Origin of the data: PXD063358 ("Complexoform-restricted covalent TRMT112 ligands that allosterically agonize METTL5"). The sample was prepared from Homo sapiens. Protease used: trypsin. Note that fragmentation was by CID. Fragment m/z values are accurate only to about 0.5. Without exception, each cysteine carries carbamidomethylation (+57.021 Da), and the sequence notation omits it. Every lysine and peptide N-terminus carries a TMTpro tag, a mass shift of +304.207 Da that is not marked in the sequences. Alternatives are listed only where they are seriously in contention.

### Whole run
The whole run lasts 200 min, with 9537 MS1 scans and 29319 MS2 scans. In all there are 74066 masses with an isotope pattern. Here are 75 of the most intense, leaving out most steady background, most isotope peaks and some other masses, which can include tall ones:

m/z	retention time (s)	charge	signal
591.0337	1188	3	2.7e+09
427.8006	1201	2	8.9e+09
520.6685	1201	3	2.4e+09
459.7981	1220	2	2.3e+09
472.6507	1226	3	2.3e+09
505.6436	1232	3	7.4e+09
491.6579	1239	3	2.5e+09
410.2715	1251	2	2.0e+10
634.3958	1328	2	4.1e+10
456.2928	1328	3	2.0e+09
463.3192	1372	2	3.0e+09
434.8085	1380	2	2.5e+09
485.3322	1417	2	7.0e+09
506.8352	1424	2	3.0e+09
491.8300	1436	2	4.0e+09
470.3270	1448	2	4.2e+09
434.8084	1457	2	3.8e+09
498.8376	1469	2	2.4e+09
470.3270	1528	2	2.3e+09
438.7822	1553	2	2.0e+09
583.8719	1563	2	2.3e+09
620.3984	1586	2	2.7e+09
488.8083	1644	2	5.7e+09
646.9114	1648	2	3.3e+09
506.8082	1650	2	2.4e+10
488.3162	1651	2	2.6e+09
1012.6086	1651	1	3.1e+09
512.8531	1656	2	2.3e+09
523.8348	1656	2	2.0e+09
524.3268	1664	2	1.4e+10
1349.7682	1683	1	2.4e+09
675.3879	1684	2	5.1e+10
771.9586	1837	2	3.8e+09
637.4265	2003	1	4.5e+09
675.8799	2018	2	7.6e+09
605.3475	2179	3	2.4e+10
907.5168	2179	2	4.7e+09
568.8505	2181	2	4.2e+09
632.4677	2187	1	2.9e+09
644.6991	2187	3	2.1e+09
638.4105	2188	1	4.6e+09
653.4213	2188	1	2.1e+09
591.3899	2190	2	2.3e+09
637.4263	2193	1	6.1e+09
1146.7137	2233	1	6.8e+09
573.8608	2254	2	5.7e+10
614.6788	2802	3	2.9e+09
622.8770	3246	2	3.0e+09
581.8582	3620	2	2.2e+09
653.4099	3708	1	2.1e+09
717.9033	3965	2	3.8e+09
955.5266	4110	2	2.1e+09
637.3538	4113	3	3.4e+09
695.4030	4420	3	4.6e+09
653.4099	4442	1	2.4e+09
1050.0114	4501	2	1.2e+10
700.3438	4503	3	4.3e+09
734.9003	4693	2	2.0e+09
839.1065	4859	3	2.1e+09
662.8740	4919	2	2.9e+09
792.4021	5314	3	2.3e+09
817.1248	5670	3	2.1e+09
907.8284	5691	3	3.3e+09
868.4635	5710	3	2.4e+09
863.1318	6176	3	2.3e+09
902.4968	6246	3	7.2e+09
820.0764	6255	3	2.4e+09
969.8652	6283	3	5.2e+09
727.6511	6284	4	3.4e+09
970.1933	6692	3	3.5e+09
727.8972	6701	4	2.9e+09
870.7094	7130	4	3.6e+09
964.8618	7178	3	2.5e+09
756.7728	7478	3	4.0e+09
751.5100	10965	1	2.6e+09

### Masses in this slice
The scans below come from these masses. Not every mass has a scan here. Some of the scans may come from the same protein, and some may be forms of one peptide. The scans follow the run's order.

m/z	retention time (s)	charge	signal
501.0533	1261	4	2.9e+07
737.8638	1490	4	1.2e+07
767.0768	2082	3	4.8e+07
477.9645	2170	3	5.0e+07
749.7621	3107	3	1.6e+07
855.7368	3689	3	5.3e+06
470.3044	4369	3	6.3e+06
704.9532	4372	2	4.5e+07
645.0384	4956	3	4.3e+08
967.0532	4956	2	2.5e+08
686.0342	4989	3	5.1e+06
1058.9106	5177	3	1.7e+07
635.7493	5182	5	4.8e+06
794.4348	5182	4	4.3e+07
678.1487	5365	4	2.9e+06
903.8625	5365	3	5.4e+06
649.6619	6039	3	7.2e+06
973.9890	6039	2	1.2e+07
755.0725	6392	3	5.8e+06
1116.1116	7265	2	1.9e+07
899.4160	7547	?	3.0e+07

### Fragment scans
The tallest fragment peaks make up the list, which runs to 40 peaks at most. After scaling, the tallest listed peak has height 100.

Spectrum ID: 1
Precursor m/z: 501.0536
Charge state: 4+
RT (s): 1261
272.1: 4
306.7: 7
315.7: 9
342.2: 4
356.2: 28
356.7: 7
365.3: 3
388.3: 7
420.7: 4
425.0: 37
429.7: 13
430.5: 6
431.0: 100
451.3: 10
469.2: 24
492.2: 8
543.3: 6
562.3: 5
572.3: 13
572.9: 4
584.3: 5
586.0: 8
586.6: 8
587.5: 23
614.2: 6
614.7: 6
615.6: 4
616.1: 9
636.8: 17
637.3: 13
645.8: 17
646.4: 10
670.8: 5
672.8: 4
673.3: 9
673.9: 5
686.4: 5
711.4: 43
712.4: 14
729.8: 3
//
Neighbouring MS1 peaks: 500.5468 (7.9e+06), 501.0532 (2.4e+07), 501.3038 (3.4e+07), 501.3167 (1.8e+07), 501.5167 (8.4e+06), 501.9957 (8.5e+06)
Possible sequences:
1. THSVEKPYK	0.99
Protein: Zinc finger protein Aiolos (IKZF3, Q9UKT9)
Marked peaks: y1+ = 451.3 | y2+ = 614.2 | y3+ = 711.4 | y4++ = 572.3 | y5+++ = 425.0 | b2+ = 543.3 | b3++ = 315.7 | b4++ = 365.3 | b5++ = 429.7 | b6++ = 645.8 | b6+++ = 431.0 | b4-H2O++ or y3++ = 356.2 | y5++ or b6-H2O++ = 636.8 | y3+ 13C = 712.4

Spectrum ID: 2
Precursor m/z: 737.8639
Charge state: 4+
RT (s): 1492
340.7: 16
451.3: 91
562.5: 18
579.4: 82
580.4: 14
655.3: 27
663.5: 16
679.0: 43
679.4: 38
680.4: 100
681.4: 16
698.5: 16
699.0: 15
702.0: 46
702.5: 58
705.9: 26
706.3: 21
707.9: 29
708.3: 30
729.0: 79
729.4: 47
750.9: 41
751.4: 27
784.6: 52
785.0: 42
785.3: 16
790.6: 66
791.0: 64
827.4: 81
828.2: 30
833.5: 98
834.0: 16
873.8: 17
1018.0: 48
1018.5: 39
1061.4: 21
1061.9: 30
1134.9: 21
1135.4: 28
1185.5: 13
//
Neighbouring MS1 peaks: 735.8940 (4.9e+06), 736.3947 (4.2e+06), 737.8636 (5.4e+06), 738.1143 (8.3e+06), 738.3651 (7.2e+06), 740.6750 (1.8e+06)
Possible sequences:
1. SHTGERPFQCNQCGASFTQK	0.90
Protein: Zinc finger protein Aiolos (IKZF3, Q9UKT9) (or a close relative)
Marked peaks: y1+ = 451.3 | y2+ = 579.4 | y3+ = 680.4 | y3++ = 340.7 | y4+ = 827.4 | b12++ = 873.8 | b14+++ = 655.3 | b15++ = 1018.0 | b16++ = 1061.9 | b16+++ = 708.3 | b17++ = 1135.4 | b18+++ = 791.0 | b19+++ = 833.5 | y3-NH3+ = 663.5 | b18++ or y8-NH3+ = 1185.5 | y2+ 13C = 580.4 | y3+ 13C = 681.4

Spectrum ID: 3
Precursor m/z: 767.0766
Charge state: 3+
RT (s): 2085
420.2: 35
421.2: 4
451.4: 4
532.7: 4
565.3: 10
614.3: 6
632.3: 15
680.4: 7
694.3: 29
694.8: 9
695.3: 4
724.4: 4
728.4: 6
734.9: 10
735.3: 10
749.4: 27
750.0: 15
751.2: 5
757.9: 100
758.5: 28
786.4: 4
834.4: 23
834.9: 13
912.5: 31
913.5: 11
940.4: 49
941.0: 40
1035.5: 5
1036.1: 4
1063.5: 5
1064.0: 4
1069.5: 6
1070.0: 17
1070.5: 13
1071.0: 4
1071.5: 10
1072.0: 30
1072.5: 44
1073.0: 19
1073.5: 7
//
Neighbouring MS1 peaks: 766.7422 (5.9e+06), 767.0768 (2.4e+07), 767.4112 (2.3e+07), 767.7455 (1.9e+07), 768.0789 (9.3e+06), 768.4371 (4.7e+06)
Possible sequences:
1. DPDKYCPSYNK	0.99
Protein: Abasic site processing protein HMCES (HMCES, Q96FZ2)
Marked peaks: y1+ = 451.4 | y2+ = 565.3 | y3+ = 728.4 | y5+ = 912.5 | y6+ = 1072.5 | y8++ = 834.4 | y10++ = 940.4 | b1+ = 420.2 | b3+ = 632.3 | b4++ = 532.7 | b6++ = 694.3 | b8++ = 786.4 | b1+ 13C = 421.2 | y5+ 13C = 913.5

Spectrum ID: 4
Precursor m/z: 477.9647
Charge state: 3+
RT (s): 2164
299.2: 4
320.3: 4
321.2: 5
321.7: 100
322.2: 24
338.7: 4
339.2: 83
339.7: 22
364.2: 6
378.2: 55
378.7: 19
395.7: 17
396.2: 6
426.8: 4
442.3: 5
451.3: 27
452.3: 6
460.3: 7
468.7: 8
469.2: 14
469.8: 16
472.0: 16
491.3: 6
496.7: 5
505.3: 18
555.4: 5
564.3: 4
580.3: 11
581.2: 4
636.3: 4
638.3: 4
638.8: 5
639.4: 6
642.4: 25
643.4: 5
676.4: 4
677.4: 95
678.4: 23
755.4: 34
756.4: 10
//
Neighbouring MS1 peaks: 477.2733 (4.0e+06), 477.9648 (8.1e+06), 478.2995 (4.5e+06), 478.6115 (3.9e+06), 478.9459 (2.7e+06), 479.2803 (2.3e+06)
Possible sequences:
1. SIHLPEK	0.99
Protein: Zinc finger protein Aiolos (IKZF3, Q9UKT9)
Marked peaks: y1+ = 451.3 | y2+ = 580.3 | y3+ = 677.4 | y3++ = 339.2 | y4++ = 395.7 | b2+ = 505.3 | b3+ = 642.4 | b3++ = 321.7 | b4+ = 755.4 | b4++ = 378.2 | b5++ = 426.8 | b6++ = 491.3 | a1+ = 364.2 | prec-H2O+++ = 472.0 | y1+ 13C = 452.3 | y2+ 13C = 581.2 | b3+ 13C = 643.4 | y3+ 13C = 678.4 | b4+ 13C = 756.4

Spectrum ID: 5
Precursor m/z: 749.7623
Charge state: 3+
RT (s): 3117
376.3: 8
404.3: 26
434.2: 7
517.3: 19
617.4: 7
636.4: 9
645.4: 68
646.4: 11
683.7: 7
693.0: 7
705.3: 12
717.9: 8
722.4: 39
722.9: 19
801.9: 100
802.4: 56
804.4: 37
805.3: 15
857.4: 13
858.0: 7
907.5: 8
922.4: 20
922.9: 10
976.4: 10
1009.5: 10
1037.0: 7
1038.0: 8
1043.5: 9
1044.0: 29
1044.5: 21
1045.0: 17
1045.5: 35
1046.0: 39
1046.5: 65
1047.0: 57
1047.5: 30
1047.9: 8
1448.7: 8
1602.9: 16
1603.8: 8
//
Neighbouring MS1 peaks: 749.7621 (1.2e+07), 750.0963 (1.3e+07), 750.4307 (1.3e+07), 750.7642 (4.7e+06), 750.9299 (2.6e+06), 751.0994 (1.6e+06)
Possible sequences:
1. VLQPPKGDVAAECVR	0.99
Protein: Catechol O-methyltransferase domain-containing protein 1 (COMTD1, Q86VU5)
Marked peaks: y3+ = 434.2 | y6+ = 705.3 | y7+ = 804.4 | y9+ = 976.4 | y12+ = 1602.9 | y12++ = 801.9 | y14++ = 922.4 | b1+ = 404.3 | b2+ = 517.3 | b3+ = 645.4 | b6++ = 636.4 | b8++ = 722.4 | b12++ = 907.5 | b14++ = 1037.0 | a1+ = 376.3 | y13-NH3++ or y13-H2O++ = 857.4 | b3+ 13C = 646.4 | y7+ 13C = 805.3 | y12+ 13C = 1603.8

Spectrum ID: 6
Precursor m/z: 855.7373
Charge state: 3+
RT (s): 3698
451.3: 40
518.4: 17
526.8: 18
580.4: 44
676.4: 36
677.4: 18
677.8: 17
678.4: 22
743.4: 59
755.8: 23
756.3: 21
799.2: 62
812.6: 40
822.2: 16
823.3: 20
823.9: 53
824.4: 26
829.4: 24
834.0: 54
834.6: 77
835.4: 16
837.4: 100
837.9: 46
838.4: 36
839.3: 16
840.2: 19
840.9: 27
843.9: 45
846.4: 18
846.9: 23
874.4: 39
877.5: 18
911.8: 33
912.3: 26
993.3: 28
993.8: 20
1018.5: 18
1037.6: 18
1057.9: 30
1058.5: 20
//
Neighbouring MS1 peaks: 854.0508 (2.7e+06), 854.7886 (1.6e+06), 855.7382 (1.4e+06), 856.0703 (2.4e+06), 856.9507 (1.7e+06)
Possible sequences:
1. HCFDVNYNSSYMYEK	0.90
Protein: Zinc finger protein Aiolos (IKZF3, Q9UKT9)
Marked peaks: y1+ = 451.3 | y2+ = 580.4 | y3+ = 743.4 | y4+ = 874.4 | y5+ = 1037.6 | b8++ = 677.8 | b12++ = 911.8 | b13++ = 993.3 | b14++ = 1057.9 | b11++ or b4-H2O+ = 846.4

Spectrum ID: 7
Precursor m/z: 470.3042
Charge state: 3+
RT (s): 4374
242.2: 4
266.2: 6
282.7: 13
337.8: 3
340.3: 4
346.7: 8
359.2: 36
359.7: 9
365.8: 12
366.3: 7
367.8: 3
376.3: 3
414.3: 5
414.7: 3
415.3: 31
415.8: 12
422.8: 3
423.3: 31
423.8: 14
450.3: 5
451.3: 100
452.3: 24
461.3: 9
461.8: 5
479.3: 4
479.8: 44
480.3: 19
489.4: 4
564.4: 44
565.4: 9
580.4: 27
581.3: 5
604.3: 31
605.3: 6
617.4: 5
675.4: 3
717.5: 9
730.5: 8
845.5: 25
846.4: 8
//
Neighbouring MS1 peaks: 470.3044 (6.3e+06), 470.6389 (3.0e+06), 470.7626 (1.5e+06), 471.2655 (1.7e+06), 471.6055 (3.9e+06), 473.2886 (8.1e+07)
Possible sequences:
1. AIDLQIK	0.90
2. EQLLGIK	0.05
Marked peaks for the first candidate: y1+ = 451.3 | y2+ = 564.4 | y2++ = 282.7 | y3++ = 346.7 | b1+ = 376.3 | b2+ = 489.4 | b3+ = 604.3 | b4+ = 717.5 | b4++ = 359.2 | b5+ = 845.5 | b5++ = 423.3 | b6++ = 479.8 | y3-NH3+ = 675.4 | b5-H2O++ = 414.3 | y5++ or a2+ = 461.3 | y1+ 13C = 452.3 | y2+ 13C = 565.4 | b3+ 13C = 605.3 | b5+ 13C = 846.4

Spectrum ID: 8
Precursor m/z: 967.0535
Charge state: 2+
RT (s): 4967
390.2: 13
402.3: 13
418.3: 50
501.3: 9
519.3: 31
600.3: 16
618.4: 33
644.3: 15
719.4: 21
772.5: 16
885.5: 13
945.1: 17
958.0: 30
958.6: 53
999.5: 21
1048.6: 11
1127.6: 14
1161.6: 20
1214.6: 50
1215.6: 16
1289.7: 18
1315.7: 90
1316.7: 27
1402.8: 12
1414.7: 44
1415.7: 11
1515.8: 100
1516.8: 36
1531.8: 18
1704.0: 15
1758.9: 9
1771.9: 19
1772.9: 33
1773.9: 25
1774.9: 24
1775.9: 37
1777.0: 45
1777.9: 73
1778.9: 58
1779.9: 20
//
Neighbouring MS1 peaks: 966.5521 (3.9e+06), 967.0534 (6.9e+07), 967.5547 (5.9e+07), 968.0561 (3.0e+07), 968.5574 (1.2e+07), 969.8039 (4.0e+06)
Possible sequences:
1. LTVTSQNLQLENLR	0.99
Protein: HLA class II histocompatibility antigen gamma chain (CD74, P04233)
Marked peaks: y3+ = 402.3 | y5+ = 644.3 | y6+ = 772.5 | y7+ = 885.5 | y8+ = 999.5 | y9+ = 1127.6 | y10+ = 1214.6 | y11+ = 1315.7 | y12+ = 1414.7 | y13+ = 1515.8 | b1+ = 418.3 | b2+ = 519.3 | b3+ = 618.4 | b4+ = 719.4 | b7+ = 1048.6 | b8+ = 1161.6 | b9+ = 1289.7 | b10+ = 1402.8 | b11+ = 1531.8 | b13+ = 1758.9 | b2-H2O+ = 501.3 | b3-H2O+ = 600.3 | a1+ = 390.2 | prec-H2O++ = 958.0 | y10+ 13C = 1215.6 | y11+ 13C = 1316.7 | y12+ 13C = 1415.7 | y13+ 13C = 1516.8

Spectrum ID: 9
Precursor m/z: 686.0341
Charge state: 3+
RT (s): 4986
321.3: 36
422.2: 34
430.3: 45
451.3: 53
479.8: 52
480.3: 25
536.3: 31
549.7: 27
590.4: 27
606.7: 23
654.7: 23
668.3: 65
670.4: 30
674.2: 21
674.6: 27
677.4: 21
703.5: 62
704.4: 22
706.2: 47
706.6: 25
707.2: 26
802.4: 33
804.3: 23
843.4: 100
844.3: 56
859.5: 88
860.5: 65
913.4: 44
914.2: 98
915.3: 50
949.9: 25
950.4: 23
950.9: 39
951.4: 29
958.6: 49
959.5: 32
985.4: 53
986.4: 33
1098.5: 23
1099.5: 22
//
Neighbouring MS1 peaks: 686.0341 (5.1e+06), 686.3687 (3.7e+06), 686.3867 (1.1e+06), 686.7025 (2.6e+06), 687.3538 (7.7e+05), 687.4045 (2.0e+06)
Possible sequences:
1. VGELVGVLAAHCQGEGR	0.99
Protein: Unconventional myosin-Ig (MYO1G, B0I1T2)
Marked peaks: y6+ = 706.2 | y7+ = 843.4 | y7++ = 422.2 | y8+ = 914.2 | y9+ = 985.4 | y10+ = 1098.5 | y10++ = 549.7 | y13++ = 677.4 | b3+ = 590.4 | b4+ = 703.5 | b5+ = 802.4 | b6+ = 859.5 | b7+ = 958.6 | b8++ = 536.3 | b15++ = 913.4 | b4+ 13C = 704.4 | y7+ 13C = 844.3 | y8+ 13C = 915.3 | b7+ 13C = 959.5 | y9+ 13C = 986.4

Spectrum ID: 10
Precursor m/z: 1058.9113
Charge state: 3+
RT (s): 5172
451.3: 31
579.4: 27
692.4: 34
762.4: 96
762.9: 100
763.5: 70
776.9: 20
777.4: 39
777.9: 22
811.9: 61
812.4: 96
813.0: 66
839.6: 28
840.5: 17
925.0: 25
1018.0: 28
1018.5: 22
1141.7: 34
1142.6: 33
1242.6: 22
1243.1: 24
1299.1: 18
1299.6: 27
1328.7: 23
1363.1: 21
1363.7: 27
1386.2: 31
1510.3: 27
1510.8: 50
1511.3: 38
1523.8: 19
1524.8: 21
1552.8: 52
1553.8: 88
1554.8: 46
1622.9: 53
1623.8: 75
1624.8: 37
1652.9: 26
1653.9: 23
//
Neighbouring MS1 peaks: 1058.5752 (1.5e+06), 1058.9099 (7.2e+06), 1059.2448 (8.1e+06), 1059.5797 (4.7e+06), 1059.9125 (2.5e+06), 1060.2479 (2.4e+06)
Possible sequences:
1. TPQKEESDVPQWSSQFLQK	0.90
Protein: Abasic site processing protein HMCES (HMCES, Q96FZ2)
Marked peaks: y1+ = 451.3 | y2+ = 579.4 | y3+ = 692.4 | y4+ = 839.6 | y7+ = 1141.7 | y10+ = 1552.8 | y10++ = 777.4 | b8+ = 1523.8 | b8++ = 762.9 | b9+ = 1622.9 | b9++ = 812.4 | b11++ = 925.0 | b12++ = 1018.0 | b16++ = 1242.6 | b17++ = 1299.1 | b18++ = 1363.1 | y4+ 13C = 840.5 | b8+ 13C = 1524.8

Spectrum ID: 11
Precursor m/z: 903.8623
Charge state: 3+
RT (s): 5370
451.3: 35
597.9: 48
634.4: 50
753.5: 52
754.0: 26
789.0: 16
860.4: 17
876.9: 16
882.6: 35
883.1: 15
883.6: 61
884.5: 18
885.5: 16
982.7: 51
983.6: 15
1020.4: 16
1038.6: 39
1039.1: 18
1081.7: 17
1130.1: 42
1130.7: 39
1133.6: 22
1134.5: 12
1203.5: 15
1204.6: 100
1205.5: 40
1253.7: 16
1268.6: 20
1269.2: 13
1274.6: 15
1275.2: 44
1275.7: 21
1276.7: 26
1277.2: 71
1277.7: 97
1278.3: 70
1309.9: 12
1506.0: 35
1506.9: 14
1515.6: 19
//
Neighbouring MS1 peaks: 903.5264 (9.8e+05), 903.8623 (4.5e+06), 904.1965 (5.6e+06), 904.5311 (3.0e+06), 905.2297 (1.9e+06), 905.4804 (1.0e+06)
Possible sequences:
1. NNTPECLAPVDLVVKK	0.99
Protein: Abasic site processing protein HMCES (HMCES, Q96FZ2)
Marked peaks: y1+ = 451.3 | y2+ = 883.6 | y3+ = 982.7 | y4+ = 1081.7 | y5++ = 597.9 | y6+ = 1309.9 | y8+ = 1506.0 | y8++ = 753.5 | y9++ = 789.0 | y13++ = 1038.6 | b3+ = 634.4 | b5+ = 860.4 | b6+ = 1020.4 | b7+ = 1133.6 | b8+ = 1204.6 | b11+ = 1515.6 | b15++ = 1130.1 | y2+ 13C = 884.5 | y3+ 13C = 983.6 | b7+ 13C = 1134.5 | b8+ 13C = 1205.5 | y8+ 13C = 1506.9

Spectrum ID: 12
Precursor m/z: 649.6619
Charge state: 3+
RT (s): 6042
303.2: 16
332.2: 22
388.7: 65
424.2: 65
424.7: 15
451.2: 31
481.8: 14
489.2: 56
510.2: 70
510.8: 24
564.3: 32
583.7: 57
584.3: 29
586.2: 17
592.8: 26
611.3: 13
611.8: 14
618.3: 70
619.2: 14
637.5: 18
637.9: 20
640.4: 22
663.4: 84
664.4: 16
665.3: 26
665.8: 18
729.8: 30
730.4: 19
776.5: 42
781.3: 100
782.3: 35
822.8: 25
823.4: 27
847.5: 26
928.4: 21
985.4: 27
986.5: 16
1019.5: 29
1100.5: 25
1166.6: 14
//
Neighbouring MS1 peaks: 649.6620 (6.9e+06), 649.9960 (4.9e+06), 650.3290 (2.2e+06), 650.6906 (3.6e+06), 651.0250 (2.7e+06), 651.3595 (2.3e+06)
Possible sequences:
1. CVVLADGFYEWQR	0.99
Protein: Abasic site processing protein HMCES (HMCES, Q96FZ2)
Marked peaks: y2+ = 303.2 | y3+ = 489.2 | y4+ = 618.3 | y5+ = 781.3 | y6+ = 928.4 | y7+ = 985.4 | y8+ = 1100.5 | y9++ = 586.2 | b2+ = 564.3 | b3+ = 663.4 | b3++ = 332.2 | b4+ = 776.5 | b4++ = 388.7 | b5+ = 847.5 | b6++ = 481.8 | b7+ = 1019.5 | b7++ = 510.2 | b8+ = 1166.6 | b8++ = 583.7 | b9++ = 665.3 | b10++ = 729.8 | b11++ = 823.4 | y4+ 13C = 619.2 | b3+ 13C = 664.4 | y5+ 13C = 782.3 | y7+ 13C = 986.5

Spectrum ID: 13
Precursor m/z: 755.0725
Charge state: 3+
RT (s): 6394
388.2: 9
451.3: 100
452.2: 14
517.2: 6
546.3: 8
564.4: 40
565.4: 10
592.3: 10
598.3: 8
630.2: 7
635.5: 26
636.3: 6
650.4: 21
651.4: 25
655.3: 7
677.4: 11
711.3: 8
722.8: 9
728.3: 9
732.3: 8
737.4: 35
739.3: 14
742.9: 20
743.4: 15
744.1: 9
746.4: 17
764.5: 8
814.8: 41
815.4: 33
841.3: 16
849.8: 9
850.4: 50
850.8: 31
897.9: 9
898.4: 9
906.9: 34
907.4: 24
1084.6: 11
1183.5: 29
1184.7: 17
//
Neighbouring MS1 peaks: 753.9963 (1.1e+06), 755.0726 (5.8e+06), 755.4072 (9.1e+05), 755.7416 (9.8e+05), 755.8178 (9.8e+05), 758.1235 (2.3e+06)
Possible sequences:
1. W(+31.99)LDFGEVSTQEALK	0.75
Protein: Abasic site processing protein HMCES (HMCES, Q96FZ2), if the peptide is right
Marked peaks: y1+ = 451.3 | y2+ = 564.4 | y3+ = 635.5 | y4+ = 764.5 | y9++ = 655.3 | b4+ = 898.4 | b6+ = 1084.6 | b7+ = 1183.5 | b7++ = 592.3 | b11++ = 815.4 | b12++ = 850.4 | b13++ = 906.9 | y2-H2O+ = 546.3 | y4-H2O+ = 746.4 | b9-H2O++ = 677.4 | b12-H2O++ = 841.3 | b13-H2O++ = 897.9 | y1+ 13C = 452.2 | y2+ 13C = 565.4 | b7+ 13C = 1184.7

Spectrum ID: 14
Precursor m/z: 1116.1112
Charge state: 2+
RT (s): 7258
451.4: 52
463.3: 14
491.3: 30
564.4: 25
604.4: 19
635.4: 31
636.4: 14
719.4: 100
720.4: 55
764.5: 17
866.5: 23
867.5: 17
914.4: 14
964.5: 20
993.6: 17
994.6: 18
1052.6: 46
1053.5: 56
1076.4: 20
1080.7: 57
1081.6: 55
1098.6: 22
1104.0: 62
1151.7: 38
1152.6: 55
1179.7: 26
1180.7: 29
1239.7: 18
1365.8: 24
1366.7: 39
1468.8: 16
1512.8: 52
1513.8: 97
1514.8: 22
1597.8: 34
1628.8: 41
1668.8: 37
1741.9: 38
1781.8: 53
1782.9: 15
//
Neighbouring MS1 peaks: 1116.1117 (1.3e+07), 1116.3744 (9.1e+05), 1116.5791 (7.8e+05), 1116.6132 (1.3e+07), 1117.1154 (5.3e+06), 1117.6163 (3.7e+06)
Possible sequences:
1. WLDFGEVSTQEALK	0.99
Protein: Abasic site processing protein HMCES (HMCES, Q96FZ2)
Marked peaks: y1+ = 451.4 | y2+ = 564.4 | y3+ = 635.4 | y4+ = 764.5 | y6+ = 993.6 | y7+ = 1080.7 | y8+ = 1179.7 | y10+ = 1365.8 | y11+ = 1512.8 | b1+ = 491.3 | b2+ = 604.4 | b3+ = 719.4 | b4+ = 866.5 | b6+ = 1052.6 | b7+ = 1151.7 | a1+ = 463.3 | y3+ 13C = 636.4 | b3+ 13C = 720.4 | b4+ 13C = 867.5

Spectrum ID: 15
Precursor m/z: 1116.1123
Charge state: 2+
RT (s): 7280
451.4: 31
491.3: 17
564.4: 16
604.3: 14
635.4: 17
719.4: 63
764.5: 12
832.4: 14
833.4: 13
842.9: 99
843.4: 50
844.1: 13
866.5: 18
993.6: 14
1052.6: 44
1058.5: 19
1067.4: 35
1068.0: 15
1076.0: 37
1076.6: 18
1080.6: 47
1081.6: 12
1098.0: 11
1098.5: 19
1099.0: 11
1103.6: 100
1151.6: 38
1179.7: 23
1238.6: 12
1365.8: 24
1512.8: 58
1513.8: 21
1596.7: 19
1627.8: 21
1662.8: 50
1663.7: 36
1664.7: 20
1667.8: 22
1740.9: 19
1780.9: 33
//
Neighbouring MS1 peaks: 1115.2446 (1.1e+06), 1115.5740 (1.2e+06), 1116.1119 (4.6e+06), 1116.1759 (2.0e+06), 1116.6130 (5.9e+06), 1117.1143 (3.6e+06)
Same precursor as scan 14 and at about the same time. Shared peaks include that scan's y2+, y3+, y4+, y6+, y7+, y8+, y10+ and y11+.
Possible sequences:
1. WLDFGEVSTQEALK	0.99
Protein: Abasic site processing protein HMCES (HMCES, Q96FZ2)
Marked peaks: y1+ = 451.4 | y2+ = 564.4 | y3+ = 635.4 | y4+ = 764.5 | y6+ = 993.6 | y7+ = 1080.6 | y8+ = 1179.7 | y10+ = 1365.8 | y11+ = 1512.8 | y12+ = 1627.8 | y13+ = 1740.9 | b1+ = 491.3 | b2+ = 604.3 | b3+ = 719.4 | b4+ = 866.5 | b6+ = 1052.6 | b7+ = 1151.6 | b8+ = 1238.6 | b11+ = 1596.7 | b12+ = 1667.8 | b13+ = 1780.9 | y7+ 13C = 1081.6 | y11+ 13C = 1513.8

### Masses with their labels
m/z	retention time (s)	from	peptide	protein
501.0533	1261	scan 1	THSVEKPYK	IKZF3
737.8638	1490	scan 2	SHTGERPFQCNQCGASFTQK	IKZF3 (or a close relative)
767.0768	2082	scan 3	DPDKYCPSYNK	HMCES
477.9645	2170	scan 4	SIHLPEK	IKZF3
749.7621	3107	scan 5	VLQPPKGDVAAECVR	COMTD1
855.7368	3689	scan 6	HCFDVNYNSSYMYEK	IKZF3
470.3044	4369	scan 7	AIDLQIK	-
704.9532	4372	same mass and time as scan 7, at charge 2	AIDLQIK	-
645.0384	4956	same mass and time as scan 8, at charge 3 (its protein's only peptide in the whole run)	LTVTSQNLQLENLR	CD74 (rests on one peptide)
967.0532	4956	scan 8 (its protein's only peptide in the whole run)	LTVTSQNLQLENLR	CD74 (rests on one peptide)
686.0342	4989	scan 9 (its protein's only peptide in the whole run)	VGELVGVLAAHCQGEGR	MYO1G (rests on one peptide)
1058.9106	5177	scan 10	TPQKEESDVPQWSSQFLQK	HMCES
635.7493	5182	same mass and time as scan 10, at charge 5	TPQKEESDVPQWSSQFLQK	HMCES
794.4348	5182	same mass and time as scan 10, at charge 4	TPQKEESDVPQWSSQFLQK	HMCES
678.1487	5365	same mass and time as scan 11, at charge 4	NNTPECLAPVDLVVKK	HMCES
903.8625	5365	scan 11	NNTPECLAPVDLVVKK	HMCES
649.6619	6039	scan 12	CVVLADGFYEWQR	HMCES
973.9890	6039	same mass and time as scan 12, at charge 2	CVVLADGFYEWQR	HMCES
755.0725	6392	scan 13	W(+31.99)LDFGEVSTQEALK (uncertain)	HMCES, if the peptide is right
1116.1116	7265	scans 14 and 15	WLDFGEVSTQEALK	HMCES
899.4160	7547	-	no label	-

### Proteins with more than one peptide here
- Scans 1, 2, 4 and 6: 4 peptides of Zinc finger protein Aiolos (IKZF3, Q9UKT9). These scans cover residues 139-158, 195-203, 280-294 and 363-369 of its 509 residues. 1 of the peptides could also come from a close relative.
- Scans 3, 10, 11, 12, 14 and 15: 5 peptides of Abasic site processing protein HMCES (HMCES, Q96FZ2). These scans cover residues 34-44, 118-130, 226-239, 261-276 and 303-321 of its 354 residues. Scan 13 may belong here too.